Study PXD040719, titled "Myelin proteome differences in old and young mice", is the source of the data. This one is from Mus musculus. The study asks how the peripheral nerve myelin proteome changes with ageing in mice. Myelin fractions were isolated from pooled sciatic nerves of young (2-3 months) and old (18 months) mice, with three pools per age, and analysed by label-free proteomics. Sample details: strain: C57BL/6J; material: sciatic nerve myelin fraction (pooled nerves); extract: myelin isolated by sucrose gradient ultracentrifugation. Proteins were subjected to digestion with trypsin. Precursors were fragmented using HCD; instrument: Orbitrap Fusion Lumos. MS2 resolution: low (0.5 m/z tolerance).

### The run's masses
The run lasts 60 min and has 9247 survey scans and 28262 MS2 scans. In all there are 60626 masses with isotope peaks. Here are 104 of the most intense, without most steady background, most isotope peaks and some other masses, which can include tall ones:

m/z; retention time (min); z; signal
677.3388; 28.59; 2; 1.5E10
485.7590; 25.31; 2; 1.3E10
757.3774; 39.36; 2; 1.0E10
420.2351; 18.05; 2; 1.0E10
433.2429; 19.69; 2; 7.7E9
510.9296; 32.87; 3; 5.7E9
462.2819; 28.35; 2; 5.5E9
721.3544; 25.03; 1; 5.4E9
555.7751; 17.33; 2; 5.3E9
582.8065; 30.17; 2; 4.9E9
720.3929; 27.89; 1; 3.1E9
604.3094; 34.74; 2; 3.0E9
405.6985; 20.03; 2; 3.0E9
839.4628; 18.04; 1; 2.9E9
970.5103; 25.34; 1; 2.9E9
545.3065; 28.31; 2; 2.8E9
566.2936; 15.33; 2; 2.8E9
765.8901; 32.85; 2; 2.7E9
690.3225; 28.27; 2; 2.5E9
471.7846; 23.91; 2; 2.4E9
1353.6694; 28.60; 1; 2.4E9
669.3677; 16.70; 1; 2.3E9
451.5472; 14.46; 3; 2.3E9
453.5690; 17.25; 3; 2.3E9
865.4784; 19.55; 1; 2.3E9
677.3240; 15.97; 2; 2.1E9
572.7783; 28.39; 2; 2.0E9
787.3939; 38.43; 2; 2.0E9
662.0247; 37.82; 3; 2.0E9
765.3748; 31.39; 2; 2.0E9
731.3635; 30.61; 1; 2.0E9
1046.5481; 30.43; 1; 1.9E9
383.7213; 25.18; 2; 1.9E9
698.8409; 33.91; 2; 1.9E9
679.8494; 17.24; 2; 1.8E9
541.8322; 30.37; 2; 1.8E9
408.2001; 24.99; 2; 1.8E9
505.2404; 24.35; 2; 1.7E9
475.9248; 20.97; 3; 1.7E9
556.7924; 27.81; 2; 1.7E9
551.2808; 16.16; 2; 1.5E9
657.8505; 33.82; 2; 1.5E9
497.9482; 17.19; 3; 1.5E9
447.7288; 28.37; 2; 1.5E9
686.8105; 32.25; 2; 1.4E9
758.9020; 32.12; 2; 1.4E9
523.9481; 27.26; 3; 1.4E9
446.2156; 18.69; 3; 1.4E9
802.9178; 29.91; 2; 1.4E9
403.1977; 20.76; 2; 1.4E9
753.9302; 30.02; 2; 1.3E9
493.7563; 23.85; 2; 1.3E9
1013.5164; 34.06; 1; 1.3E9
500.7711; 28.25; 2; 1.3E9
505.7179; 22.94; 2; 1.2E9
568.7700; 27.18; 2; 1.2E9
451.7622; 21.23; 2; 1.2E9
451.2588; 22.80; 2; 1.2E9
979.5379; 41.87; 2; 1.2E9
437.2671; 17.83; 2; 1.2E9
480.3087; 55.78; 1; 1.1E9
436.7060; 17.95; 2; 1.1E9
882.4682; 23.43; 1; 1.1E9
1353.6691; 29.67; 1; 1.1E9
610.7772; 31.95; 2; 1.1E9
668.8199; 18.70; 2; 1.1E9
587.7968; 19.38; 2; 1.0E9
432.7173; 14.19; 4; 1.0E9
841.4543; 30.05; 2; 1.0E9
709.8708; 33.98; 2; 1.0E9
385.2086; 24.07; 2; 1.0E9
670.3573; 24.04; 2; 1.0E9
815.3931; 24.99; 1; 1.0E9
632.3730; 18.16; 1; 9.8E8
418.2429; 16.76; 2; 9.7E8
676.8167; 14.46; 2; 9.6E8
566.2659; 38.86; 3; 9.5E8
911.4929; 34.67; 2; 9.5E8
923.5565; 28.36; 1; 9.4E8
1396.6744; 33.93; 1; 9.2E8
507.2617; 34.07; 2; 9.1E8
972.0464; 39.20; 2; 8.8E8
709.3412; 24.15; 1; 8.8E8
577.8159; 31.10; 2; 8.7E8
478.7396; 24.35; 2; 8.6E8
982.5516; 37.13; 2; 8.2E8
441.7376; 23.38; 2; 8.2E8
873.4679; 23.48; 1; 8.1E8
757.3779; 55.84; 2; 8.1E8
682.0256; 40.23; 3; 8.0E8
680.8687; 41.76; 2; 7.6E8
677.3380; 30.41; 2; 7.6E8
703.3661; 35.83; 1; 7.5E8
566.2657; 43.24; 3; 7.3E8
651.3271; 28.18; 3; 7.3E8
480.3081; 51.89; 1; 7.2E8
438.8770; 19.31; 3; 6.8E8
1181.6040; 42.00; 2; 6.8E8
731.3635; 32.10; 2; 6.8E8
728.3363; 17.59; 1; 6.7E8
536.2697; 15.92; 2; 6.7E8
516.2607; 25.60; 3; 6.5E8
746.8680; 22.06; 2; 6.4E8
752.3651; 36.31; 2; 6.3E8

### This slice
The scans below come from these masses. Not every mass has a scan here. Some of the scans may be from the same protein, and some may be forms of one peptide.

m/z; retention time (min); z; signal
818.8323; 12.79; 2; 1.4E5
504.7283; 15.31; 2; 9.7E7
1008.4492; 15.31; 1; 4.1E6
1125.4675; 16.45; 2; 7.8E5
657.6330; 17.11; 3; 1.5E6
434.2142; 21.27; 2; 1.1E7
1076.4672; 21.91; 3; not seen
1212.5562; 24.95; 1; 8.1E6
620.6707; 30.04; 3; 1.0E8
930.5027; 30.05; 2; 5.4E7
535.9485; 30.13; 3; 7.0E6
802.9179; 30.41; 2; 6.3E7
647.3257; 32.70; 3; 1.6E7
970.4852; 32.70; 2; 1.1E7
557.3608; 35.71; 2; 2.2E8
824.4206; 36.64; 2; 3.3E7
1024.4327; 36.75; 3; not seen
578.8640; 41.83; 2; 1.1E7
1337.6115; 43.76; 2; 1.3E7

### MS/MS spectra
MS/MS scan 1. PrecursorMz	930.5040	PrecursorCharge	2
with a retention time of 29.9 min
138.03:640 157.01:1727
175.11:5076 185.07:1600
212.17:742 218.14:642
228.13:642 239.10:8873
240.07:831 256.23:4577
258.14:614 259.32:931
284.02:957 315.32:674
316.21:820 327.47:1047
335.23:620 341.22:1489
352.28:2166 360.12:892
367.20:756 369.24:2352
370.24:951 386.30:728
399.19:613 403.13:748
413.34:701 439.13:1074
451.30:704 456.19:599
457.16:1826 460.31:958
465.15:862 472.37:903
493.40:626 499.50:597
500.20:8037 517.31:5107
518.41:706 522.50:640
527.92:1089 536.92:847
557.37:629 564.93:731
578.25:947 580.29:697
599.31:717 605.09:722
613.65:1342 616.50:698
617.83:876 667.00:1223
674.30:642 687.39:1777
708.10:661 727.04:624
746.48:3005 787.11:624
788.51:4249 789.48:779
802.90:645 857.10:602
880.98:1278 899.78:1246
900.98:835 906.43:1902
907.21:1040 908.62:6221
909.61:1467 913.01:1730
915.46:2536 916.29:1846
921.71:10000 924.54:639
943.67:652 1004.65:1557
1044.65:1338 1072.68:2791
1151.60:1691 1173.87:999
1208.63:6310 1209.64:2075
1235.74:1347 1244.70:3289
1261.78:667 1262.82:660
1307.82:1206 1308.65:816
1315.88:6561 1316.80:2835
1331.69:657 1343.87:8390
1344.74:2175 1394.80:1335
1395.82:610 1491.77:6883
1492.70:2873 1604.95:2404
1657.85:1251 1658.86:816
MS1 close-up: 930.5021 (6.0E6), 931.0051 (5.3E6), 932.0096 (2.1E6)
Peak annotations:
175.11  y1
517.31  y5
616.50  y6
687.39  y7
788.51  y8
1004.65  y10
1151.60  y11
1208.63  y12
1307.82  y13
1394.80  y14
1491.77  y15
746.48  y15²⁺
1604.95  y16
802.90  y16²⁺
880.98  y17²⁺
256.23  b2
369.24  b3
943.67  b9
472.37  b9²⁺
1072.68  b10
536.92  b10²⁺
1244.70  b12
1343.87  b13
258.14  y2-H2O
599.31  y6-NH3
239.10  b2-NH3
352.28  b3-NH3
228.13  a2
341.22  a3
1044.65  a10
921.71  parent-H2O²⁺
518.41  y5+i
789.48  y8+i
1209.64  y12+i
1308.65  y13+i
1344.74  b13+i
1395.82  y14+i
1492.70  y15+i
Proposed peptide: VRLPSVGFSETAVPGSTR
ID confidence: 0.99

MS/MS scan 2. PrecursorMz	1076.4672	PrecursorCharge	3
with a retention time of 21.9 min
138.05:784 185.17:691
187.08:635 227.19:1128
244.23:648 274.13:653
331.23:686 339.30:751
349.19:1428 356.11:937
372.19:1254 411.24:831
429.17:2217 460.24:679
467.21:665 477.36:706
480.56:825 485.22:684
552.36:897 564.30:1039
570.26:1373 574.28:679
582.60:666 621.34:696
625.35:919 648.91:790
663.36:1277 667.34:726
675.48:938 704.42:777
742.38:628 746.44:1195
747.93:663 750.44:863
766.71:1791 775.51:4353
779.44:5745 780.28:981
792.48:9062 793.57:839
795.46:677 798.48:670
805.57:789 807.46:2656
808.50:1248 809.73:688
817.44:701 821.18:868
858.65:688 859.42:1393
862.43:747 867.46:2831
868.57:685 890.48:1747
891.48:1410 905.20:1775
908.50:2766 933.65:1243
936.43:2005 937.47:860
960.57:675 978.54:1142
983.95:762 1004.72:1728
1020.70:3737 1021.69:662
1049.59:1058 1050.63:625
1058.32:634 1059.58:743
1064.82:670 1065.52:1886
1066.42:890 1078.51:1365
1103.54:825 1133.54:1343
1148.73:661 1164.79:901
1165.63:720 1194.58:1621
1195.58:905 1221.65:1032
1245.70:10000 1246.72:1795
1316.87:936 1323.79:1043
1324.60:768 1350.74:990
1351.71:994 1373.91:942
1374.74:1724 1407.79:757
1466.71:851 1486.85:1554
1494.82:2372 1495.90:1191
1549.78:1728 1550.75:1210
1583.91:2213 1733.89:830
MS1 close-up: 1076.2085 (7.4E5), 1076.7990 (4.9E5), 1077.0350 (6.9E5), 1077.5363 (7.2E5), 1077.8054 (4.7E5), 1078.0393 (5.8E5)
Peak annotations:
349.19  y3
477.36  y5
663.36  y7
750.44  y8
807.46  y9
936.43  y10
1065.52  y11
1194.58  y12
1549.78  y15
775.51  y15²⁺
1733.89  y17
867.46  y17²⁺
1486.85  y30²⁺
675.48  b6
978.54  b9
1221.65  b12
1350.74  b13
1407.79  b14
704.42  b14²⁺
1494.82  b15
747.93  b15²⁺
244.23  y2-H2O
331.23  y3-H2O
960.57  b9-H2O
1059.58  b10-H2O
1049.59  a10
808.50  y9+i
937.47  y10+i
1066.42  y11+i
1195.58  y12+i
1351.71  b13+i
1495.90  b15+i
1550.75  y15+i
Proposed peptide: RVGFSQSESVSGEGSPSPEEEEEGSGEGASSR
ID confidence: 0.99

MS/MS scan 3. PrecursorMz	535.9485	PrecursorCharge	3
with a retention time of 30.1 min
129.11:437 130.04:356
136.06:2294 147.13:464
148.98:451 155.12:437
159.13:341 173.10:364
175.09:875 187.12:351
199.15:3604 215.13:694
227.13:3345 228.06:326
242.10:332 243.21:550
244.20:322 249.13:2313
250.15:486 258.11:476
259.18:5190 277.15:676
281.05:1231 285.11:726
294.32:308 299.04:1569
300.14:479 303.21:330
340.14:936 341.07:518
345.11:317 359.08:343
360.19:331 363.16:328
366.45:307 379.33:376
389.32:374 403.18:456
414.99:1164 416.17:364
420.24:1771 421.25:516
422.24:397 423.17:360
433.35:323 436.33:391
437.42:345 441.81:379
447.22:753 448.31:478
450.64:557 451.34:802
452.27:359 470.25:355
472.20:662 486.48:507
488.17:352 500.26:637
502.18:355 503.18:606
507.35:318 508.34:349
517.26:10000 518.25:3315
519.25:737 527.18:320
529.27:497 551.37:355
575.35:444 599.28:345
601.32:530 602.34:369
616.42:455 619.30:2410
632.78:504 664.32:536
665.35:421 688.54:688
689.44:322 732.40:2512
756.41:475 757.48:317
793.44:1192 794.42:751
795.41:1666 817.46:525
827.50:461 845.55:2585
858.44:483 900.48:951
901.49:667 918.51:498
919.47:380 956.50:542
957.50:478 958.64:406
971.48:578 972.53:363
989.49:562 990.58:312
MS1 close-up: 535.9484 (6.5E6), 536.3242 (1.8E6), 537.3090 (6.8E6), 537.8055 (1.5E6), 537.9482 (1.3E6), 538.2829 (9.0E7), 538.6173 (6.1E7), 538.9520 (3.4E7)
Peak annotations:
175.09  y1
363.16  y3
420.24  y4
517.26  y5
616.42  y6
199.15  b4²⁺
601.32  b6
817.46  b8
918.51  b9
989.49  b10
259.18  y5²⁺ or y2-NH3
900.48  b9-H2O or y9-NH3
421.25  y4+i
518.25  y5+i
990.58  b10+i
Proposed peptide: LPSVGFSETAVPGSTR picked at isotope +1
ID confidence: 0.99

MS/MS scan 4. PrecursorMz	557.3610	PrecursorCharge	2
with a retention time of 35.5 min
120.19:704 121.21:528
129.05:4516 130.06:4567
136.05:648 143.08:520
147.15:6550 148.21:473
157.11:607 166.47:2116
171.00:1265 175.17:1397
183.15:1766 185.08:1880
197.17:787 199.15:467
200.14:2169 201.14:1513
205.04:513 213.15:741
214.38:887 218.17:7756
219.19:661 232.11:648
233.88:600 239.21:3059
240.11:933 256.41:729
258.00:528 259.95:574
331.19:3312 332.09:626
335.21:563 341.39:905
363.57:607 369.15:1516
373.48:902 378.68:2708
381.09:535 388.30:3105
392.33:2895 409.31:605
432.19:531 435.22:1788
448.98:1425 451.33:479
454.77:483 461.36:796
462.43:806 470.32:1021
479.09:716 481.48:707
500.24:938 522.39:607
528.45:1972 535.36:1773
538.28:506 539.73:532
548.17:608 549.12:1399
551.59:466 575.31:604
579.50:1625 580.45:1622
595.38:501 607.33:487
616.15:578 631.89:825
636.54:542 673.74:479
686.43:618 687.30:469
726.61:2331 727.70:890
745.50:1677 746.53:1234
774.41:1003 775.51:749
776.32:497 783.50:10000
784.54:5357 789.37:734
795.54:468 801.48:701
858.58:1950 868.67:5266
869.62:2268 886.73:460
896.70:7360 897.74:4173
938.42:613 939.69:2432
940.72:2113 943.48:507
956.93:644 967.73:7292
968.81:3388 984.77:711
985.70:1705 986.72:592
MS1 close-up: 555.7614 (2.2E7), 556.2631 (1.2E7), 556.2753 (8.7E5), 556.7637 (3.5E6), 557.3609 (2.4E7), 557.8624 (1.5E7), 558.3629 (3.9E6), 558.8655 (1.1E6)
Peak annotations:
147.15  y1
218.17  y2
331.19  y3
388.30  y4
535.36  y5
745.50  y7
373.48  y7²⁺
858.58  y8
369.15  b3
579.50  b5
726.61  b6
783.50  b7
392.33  b7²⁺
896.70  b8
448.98  b8²⁺
967.73  b9
129.05  y1-H2O
200.14  y2-H2O
239.21  b2-NH3
341.39  a3
939.69  a9
120.19  immonium F
727.70  b6+i
784.54  b7+i
897.74  b8+i
968.81  b9+i
Proposed peptide: VRLPLFGLAK
ID confidence: 0.99

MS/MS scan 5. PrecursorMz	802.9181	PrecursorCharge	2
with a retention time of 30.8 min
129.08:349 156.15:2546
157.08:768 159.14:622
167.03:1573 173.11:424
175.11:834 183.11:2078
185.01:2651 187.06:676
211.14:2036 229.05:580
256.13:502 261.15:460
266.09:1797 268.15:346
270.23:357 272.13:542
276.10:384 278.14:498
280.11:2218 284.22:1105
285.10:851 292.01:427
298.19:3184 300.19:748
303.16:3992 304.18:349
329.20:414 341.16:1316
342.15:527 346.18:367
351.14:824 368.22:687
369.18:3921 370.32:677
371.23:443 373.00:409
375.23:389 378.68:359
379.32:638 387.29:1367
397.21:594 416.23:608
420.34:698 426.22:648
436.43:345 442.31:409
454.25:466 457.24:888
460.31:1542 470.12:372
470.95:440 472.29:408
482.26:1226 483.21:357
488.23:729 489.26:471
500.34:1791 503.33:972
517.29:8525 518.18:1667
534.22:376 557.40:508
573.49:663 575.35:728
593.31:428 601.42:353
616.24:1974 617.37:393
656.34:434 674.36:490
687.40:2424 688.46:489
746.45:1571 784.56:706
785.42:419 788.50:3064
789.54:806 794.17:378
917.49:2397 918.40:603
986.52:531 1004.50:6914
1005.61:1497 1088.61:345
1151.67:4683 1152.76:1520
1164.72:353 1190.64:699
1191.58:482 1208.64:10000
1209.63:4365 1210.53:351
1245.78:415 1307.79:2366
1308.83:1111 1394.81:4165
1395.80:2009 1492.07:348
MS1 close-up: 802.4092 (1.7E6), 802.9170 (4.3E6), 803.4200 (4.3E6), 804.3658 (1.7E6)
Compared with scan 1, the neutral mass is about 255.17 Da lighter. Recurring here: that scan's y7, y8, y10, y11, y12, y13, y14 and y15²⁺. Shifted by that mass: scan 1's b13 to 1088.61 (b11 here).
Peak annotations:
175.11  y1
276.10  y2
420.34  y4
517.29  y5
616.24  y6
687.40  y7
788.50  y8
917.49  y9
1004.50  y10
1151.67  y11
1208.64  y12
1307.79  y13
1394.81  y14
746.45  y15²⁺
211.14  b2
298.19  b3
397.21  b4
454.25  b5
601.42  b6
1088.61  b11
346.18  y3-NH3
500.34  y5-NH3
986.52  y10-H2O
1190.64  y12-H2O
280.11  b3-H2O
379.32  b4-H2O
183.11  a2
270.23  a3
369.18  a4
426.22  a5
518.18  y5+i
617.37  y6+i
789.54  y8+i
1005.61  y10+i
1152.76  y11+i
1209.63  y12+i
1308.83  y13+i
1395.80  y14+i
Proposed peptide: LPSVGFSETAVPGSTR
ID confidence: 0.99

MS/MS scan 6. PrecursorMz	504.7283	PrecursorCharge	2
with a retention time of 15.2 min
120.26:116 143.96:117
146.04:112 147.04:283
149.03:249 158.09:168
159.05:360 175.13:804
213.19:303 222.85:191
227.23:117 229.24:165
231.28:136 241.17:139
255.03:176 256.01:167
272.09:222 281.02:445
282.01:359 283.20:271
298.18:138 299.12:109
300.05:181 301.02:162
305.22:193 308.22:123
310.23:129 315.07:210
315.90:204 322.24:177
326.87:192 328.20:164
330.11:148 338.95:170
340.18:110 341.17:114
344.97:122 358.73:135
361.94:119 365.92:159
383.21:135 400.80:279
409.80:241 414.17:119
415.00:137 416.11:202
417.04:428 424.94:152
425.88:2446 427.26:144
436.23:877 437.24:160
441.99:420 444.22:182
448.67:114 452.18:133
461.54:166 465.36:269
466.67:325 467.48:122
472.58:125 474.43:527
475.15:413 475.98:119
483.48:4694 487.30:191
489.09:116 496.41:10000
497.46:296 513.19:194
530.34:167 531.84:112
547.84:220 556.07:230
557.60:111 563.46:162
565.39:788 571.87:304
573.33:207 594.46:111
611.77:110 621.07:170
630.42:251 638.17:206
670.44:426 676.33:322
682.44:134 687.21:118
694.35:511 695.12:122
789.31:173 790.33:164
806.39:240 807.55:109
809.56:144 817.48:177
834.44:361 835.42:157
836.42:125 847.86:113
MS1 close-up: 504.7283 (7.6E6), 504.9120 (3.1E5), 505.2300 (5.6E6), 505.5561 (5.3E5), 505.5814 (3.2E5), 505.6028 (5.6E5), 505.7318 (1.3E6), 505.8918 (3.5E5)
Peak annotations:
175.13  y1
436.23  y4
565.39  y5
694.35  y6
425.88  y7²⁺
159.05  b1
315.07  b2
573.33  b4
834.44  b7
676.33  y6-H2O
416.11  a3
806.39  a7
437.24  y4+i
835.42  b7+i
Proposed peptide: [Carbamyl]-DREEGGFR
ID confidence: 0.85
Alternatives: other (confidence 0.15)

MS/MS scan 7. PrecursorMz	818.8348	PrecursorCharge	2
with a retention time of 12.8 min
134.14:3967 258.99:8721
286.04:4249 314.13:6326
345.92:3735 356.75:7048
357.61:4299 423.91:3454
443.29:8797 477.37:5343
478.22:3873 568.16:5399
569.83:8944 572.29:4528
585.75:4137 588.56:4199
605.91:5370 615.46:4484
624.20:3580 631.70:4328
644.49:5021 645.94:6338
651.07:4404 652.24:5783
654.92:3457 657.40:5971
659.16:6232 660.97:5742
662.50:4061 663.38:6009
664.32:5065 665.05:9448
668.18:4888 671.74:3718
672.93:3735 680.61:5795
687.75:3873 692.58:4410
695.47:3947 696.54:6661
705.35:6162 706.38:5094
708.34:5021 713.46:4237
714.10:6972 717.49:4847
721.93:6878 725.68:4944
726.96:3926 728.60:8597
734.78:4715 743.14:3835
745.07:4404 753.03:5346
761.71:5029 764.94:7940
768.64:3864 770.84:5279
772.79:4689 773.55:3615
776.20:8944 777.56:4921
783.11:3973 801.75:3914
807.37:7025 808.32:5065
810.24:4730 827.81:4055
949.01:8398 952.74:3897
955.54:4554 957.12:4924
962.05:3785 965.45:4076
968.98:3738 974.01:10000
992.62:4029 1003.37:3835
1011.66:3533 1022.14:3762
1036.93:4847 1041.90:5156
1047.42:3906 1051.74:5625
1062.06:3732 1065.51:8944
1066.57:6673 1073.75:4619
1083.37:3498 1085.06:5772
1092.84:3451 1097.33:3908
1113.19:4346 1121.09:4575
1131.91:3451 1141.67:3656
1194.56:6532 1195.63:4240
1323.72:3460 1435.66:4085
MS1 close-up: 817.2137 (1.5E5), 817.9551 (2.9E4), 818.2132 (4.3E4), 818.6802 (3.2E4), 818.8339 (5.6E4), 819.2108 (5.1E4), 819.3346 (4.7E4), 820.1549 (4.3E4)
Against scan 2, the neutral mass is about 1590.72 Da lighter. Recurring here: that scan's y5, y7, y9, y11 and y12.
Peak annotations:
477.37  y5
663.38  y7
807.37  y9
1065.51  y11
1194.56  y12
1323.72  y13
662.50  y13²⁺
726.96  y14²⁺
314.13  b3
443.29  b4
572.29  b5
810.24  parent-H2O²⁺
1066.57  y11+i
1195.63  y12+i
Proposed peptide: SPEEEEEGSGEGASSR
ID confidence: 0.98

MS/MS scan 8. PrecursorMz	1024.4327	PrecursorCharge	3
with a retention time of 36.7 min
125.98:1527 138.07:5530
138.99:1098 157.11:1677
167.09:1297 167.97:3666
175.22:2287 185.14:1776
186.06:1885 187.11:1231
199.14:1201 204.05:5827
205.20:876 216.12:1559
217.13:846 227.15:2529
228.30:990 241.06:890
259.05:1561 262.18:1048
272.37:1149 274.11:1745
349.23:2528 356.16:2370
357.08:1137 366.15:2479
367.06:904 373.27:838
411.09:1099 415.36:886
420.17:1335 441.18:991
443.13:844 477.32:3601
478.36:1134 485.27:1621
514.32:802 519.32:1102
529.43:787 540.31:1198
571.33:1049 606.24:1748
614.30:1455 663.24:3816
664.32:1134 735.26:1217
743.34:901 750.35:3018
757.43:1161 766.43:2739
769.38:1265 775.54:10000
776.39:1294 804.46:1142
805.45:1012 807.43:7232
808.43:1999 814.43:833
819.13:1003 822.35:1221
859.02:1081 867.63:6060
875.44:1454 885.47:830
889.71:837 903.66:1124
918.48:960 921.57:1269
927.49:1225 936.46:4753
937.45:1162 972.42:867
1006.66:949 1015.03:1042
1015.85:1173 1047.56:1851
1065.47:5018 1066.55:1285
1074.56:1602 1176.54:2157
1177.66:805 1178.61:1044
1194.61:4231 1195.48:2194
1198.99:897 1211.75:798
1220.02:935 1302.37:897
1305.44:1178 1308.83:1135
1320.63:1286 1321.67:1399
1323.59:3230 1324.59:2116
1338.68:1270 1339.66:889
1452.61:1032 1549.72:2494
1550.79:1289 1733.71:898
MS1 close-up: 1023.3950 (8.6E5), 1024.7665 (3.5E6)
Against scan 2, this peptide measures about 156.10 Da lighter. Recurring here: that scan's y8, y9, y10, y11, y15, y15²⁺, y17 and y17²⁺. Shifted by that mass: scan 2's b6 to 519.32 (b5 here), b9 to 822.35 (b8 here), b15 to 1338.68 (b14 here).
Peak annotations:
175.22  y1
262.18  y2
349.23  y3
420.17  y4
477.32  y5
663.24  y7
750.35  y8
807.43  y9
936.46  y10
1065.47  y11
1323.59  y13
1452.61  y14
1549.72  y15
775.54  y15²⁺
819.13  y16²⁺
1733.71  y17
867.63  y17²⁺
157.11  b2
519.32  b5
822.35  b8
921.57  b9
1338.68  b14
918.48  y10-H2O
373.27  b4-H2O
804.46  b8-H2O
1320.63  b14-H2O
606.24  y6 or b6
1047.56  b11-H2O or y11-H2O
1176.54  b12-H2O or y12-H2O
1194.61  b12 or y12
478.36  y5+i
664.32  y7+i
808.43  y9+i
937.45  y10+i
1066.55  y11+i
1324.59  y13+i
1339.66  b14+i
1550.79  y15+i
Proposed peptide: VGFSQSESVSGEGSPSPEEEEEGSGEGASSR
ID confidence: 0.99

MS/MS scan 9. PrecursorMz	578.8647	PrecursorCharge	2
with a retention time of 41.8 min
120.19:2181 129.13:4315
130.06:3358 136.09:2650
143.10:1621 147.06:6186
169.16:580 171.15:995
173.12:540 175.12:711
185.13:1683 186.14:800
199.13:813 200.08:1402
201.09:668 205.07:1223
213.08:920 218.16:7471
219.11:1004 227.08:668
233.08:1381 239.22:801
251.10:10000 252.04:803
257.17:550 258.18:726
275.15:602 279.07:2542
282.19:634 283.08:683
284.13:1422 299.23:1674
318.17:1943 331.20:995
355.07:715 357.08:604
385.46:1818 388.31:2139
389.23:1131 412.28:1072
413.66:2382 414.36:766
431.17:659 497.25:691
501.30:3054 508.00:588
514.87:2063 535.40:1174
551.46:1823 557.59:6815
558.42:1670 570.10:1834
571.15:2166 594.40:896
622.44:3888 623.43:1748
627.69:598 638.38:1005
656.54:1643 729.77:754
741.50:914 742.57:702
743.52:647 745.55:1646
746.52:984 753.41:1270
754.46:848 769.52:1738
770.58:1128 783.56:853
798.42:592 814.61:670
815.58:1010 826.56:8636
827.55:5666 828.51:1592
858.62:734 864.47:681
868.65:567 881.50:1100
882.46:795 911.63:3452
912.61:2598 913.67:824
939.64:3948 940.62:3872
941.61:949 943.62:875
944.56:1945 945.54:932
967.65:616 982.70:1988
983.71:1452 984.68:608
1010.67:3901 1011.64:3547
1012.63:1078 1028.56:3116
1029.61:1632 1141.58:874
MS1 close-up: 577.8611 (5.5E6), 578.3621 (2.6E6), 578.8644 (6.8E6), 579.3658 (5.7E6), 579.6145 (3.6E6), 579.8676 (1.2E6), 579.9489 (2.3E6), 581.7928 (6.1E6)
Relative to scan 4, the neutral mass is about 43.01 Da heavier. Shared peaks include that scan's y1, y2, y3, y4, y5, y7 and y8. Shifted by that mass: scan 4's b3 to 412.28, b5 to 622.44, b6 to 769.52, b7 to 826.56, b8 to 939.64.
Peak annotations:
147.06  y1
218.16  y2
331.20  y3
388.31  y4
535.40  y5
745.55  y7
858.62  y8
508.00  y9²⁺
143.10  b1
299.23  b2
412.28  b3
622.44  b5
769.52  b6
826.56  b7
939.64  b8
1010.67  b9
129.13  y1-H2O
282.19  b2-NH3
741.50  a6
982.70  a9
570.10  parent-H2O²⁺
120.19  immonium F
623.43  b5+i
746.52  y7+i
770.58  b6+i
827.55  b7+i
Proposed peptide: [Carbamyl]-VRLPLFGLAK
ID confidence: 0.75
Alternatives: other (confidence 0.25)

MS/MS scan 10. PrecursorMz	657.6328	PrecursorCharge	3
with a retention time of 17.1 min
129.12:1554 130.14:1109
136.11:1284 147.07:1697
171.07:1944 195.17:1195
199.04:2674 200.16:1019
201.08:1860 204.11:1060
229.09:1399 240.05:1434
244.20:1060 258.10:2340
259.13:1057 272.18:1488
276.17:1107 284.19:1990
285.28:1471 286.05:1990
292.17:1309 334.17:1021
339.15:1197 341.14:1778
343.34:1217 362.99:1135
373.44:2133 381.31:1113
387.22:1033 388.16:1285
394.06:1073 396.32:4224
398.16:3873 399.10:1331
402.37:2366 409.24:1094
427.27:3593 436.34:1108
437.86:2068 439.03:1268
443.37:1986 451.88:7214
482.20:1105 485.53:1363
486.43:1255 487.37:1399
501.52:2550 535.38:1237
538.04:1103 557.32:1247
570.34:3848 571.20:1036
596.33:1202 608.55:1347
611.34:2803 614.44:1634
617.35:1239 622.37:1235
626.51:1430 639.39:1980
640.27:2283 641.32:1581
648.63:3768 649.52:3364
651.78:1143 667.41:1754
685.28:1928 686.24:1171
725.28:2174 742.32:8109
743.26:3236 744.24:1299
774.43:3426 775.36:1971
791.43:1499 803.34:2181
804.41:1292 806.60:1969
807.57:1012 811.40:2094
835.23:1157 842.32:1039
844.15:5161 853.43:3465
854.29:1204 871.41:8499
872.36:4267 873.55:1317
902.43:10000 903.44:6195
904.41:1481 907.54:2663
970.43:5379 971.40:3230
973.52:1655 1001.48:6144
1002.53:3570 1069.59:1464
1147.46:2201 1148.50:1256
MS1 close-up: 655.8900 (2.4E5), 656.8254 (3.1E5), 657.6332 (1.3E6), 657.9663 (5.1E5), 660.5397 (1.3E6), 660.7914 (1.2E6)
Peak annotations:
147.07  y1
284.19  y2
341.14  y3
398.16  y4
570.34  y6
685.28  y7
343.34  y7²⁺
742.32  y8
871.41  y9
436.34  y9²⁺
970.43  y10
1069.59  y11
535.38  y11²⁺
482.20  b5
611.34  b6
774.43  b7
902.43  b8
451.88  b8²⁺
1001.48  b9
501.52  b9²⁺
844.15  b17²⁺
129.12  y1-H2O
725.28  y8-NH3
136.11  immonium Y
399.10  y4+i
571.20  y6+i
743.26  y8+i
775.36  b7+i
872.36  y9+i
903.44  b8+i
971.40  y10+i
1002.53  b9+i
Proposed peptide: VSSHAEYQVVEGDGDGGHK
ID confidence: 0.99

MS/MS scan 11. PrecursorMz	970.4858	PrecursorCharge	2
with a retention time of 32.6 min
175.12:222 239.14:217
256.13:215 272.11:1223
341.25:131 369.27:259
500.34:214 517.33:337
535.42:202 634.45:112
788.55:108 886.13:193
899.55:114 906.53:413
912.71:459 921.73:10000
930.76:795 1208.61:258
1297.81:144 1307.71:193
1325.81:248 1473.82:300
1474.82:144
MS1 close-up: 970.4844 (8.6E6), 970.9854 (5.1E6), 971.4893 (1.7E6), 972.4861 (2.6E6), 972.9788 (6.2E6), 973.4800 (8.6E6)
Relative to scan 1, this peptide measures about 79.96 Da heavier. The peaks in common include scan 1's b2, b3, y1, y5, y8 and y12.
Peak annotations:
175.12  y1
517.33  y5
788.55  y8
1208.61  y12
256.13  b2
369.27  b3
500.34  y5-NH3
899.55  y9-H2O
1473.82  y15-H3PO4
239.14  b2-NH3
535.42  b5-H3PO4
634.45  b6-H3PO4
1325.81  b13-H3PO4
341.25  a3
921.73  parent-H3PO4²⁺
1474.82  y15-H3PO4+i
Proposed peptide: VRLPS[Phospho]VGFSETAVPGSTR
ID confidence: 0.85
Alternatives: other (confidence 0.15)

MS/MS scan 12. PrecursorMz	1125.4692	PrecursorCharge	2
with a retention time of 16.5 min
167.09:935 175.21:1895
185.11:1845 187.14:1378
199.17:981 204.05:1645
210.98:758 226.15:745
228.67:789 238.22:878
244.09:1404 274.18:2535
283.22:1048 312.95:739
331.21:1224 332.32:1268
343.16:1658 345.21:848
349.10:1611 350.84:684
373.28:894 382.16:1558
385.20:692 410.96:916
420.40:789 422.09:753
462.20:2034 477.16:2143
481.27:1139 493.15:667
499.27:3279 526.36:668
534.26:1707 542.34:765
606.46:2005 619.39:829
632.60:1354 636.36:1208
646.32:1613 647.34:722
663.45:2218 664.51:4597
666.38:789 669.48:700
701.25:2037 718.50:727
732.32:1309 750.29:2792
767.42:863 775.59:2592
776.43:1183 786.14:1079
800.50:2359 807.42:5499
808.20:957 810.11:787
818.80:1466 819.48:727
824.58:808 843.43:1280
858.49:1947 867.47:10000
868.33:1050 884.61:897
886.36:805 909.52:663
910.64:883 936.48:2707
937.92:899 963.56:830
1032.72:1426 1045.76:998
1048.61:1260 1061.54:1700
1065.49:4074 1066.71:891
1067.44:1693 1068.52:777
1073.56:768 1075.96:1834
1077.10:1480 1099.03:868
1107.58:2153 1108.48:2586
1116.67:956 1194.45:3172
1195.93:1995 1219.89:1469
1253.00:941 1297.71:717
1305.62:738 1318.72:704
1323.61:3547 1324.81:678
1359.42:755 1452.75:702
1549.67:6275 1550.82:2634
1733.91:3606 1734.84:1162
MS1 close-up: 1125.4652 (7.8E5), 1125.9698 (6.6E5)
Compared with scan 7, this peptide measures about 613.27 Da heavier. Shared peaks include scan 7's y5, y7, y9, y11, y12 and y13.
Peak annotations:
175.21  y1
349.10  y3
420.40  y4
477.16  y5
606.46  y6
663.45  y7
750.29  y8
807.42  y9
936.48  y10
1065.49  y11
1194.45  y12
1323.61  y13
1452.75  y14
1549.67  y15
775.59  y15²⁺
818.80  y16²⁺
1733.91  y17
867.47  y17²⁺
1032.72  y21²⁺
1075.96  y22²⁺
187.14  b2
244.09  b3
373.28  b4
701.25  b8
331.21  y3-H2O
646.32  y7-NH3
732.32  y8-H2O
1305.62  y13-H2O
810.11  y16-H2O²⁺
226.15  b3-H2O
499.27  b6-H2O
909.52  b10-H2O
345.21  a4
1116.67  parent-H2O²⁺
647.34  y7-NH3+i
1324.81  y13+i
1550.82  y15+i
1734.84  y17+i
Proposed peptide: VSGEGSPSPEEEEEGSGEGASSR
ID confidence: 0.99

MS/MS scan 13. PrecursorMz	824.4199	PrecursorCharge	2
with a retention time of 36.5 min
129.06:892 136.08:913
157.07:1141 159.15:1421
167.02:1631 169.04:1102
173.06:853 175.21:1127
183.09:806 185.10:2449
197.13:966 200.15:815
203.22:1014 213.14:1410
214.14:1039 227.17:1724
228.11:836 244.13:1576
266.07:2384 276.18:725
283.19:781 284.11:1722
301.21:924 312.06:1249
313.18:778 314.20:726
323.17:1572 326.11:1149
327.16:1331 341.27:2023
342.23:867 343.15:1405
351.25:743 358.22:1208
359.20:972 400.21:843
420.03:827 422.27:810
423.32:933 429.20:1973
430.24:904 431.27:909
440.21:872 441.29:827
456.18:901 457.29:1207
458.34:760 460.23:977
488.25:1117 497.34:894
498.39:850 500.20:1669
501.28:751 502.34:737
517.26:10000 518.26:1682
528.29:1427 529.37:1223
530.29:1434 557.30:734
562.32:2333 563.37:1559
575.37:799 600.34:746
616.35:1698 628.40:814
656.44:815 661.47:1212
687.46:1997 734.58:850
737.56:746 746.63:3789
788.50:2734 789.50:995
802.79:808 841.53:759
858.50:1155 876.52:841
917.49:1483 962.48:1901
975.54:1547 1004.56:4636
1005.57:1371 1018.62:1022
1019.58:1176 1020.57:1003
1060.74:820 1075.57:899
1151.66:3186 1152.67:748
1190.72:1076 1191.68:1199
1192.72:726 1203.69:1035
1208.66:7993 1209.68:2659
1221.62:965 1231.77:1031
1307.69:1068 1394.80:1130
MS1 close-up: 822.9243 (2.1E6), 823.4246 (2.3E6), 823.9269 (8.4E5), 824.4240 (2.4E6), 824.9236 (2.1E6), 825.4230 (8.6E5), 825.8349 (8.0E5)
Compared with scan 5, this peptide measures about 43.00 Da heavier. Recurring here: that scan's y8, y9, y10, y11, y12, y13, y14 and y15²⁺. Moved by the same mass: that scan's b3 to 341.27, b4 to 440.21, b5 to 497.34.
Peak annotations:
175.21  y1
276.18  y2
517.26  y5
616.35  y6
687.46  y7
788.50  y8
917.49  y9
1004.56  y10
1151.66  y11
1208.66  y12
1307.69  y13
1394.80  y14
746.63  y15²⁺
157.07  b1
341.27  b3
440.21  b4
497.34  b5
1191.68  y12-NH3
323.17  b3-H2O
422.27  b4-H2O
518.26  y5+i
789.50  y8+i
1005.57  y10+i
1152.67  y11+i
1192.72  y12-NH3+i
1209.68  y12+i
Proposed peptide: [Carbamyl]-LPSVGFSETAVPGSTR
ID confidence: 0.90

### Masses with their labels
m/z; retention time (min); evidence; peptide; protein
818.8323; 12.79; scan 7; SPEEEEEGSGEGASSR; Prx
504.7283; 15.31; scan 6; [Carbamyl]-DREEGGFR; Prx
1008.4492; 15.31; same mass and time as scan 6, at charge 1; [Carbamyl]-DREEGGFR; Prx
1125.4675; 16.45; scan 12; VSGEGSPSPEEEEEGSGEGASSR; Prx
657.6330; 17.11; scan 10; VSSHAEYQVVEGDGDGGHK; Prx
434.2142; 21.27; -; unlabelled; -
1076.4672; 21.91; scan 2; RVGFSQSESVSGEGSPSPEEEEEGSGEGASSR; Prx
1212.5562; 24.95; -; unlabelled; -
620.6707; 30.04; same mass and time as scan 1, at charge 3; VRLPSVGFSETAVPGSTR; Prx
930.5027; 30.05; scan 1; VRLPSVGFSETAVPGSTR; Prx
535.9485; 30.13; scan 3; LPSVGFSETAVPGSTR picked at isotope +1; Prx
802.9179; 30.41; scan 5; LPSVGFSETAVPGSTR; Prx
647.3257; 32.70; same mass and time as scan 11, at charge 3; VRLPS[Phospho]VGFSETAVPGSTR; Prx
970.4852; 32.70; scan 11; VRLPS[Phospho]VGFSETAVPGSTR; Prx
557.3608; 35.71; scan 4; VRLPLFGLAK; Prx
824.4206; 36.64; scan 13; [Carbamyl]-LPSVGFSETAVPGSTR; Prx
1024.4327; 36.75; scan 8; VGFSQSESVSGEGSPSPEEEEEGSGEGASSR; Prx
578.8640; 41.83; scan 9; [Carbamyl]-VRLPLFGLAK (uncertain); Prx, if the peptide is right
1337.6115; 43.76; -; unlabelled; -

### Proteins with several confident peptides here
- Scans 1, 2, 3, 4, 5, 6, 7, 8, 10, 11, 12 and 13: 9 peptides of Periaxin (Prx, O55103). These scans cover residues 1219-1237, 1240-1249, 1269-1300 and 1357-1382 of its 1391 residues. Scan 9 may belong here too.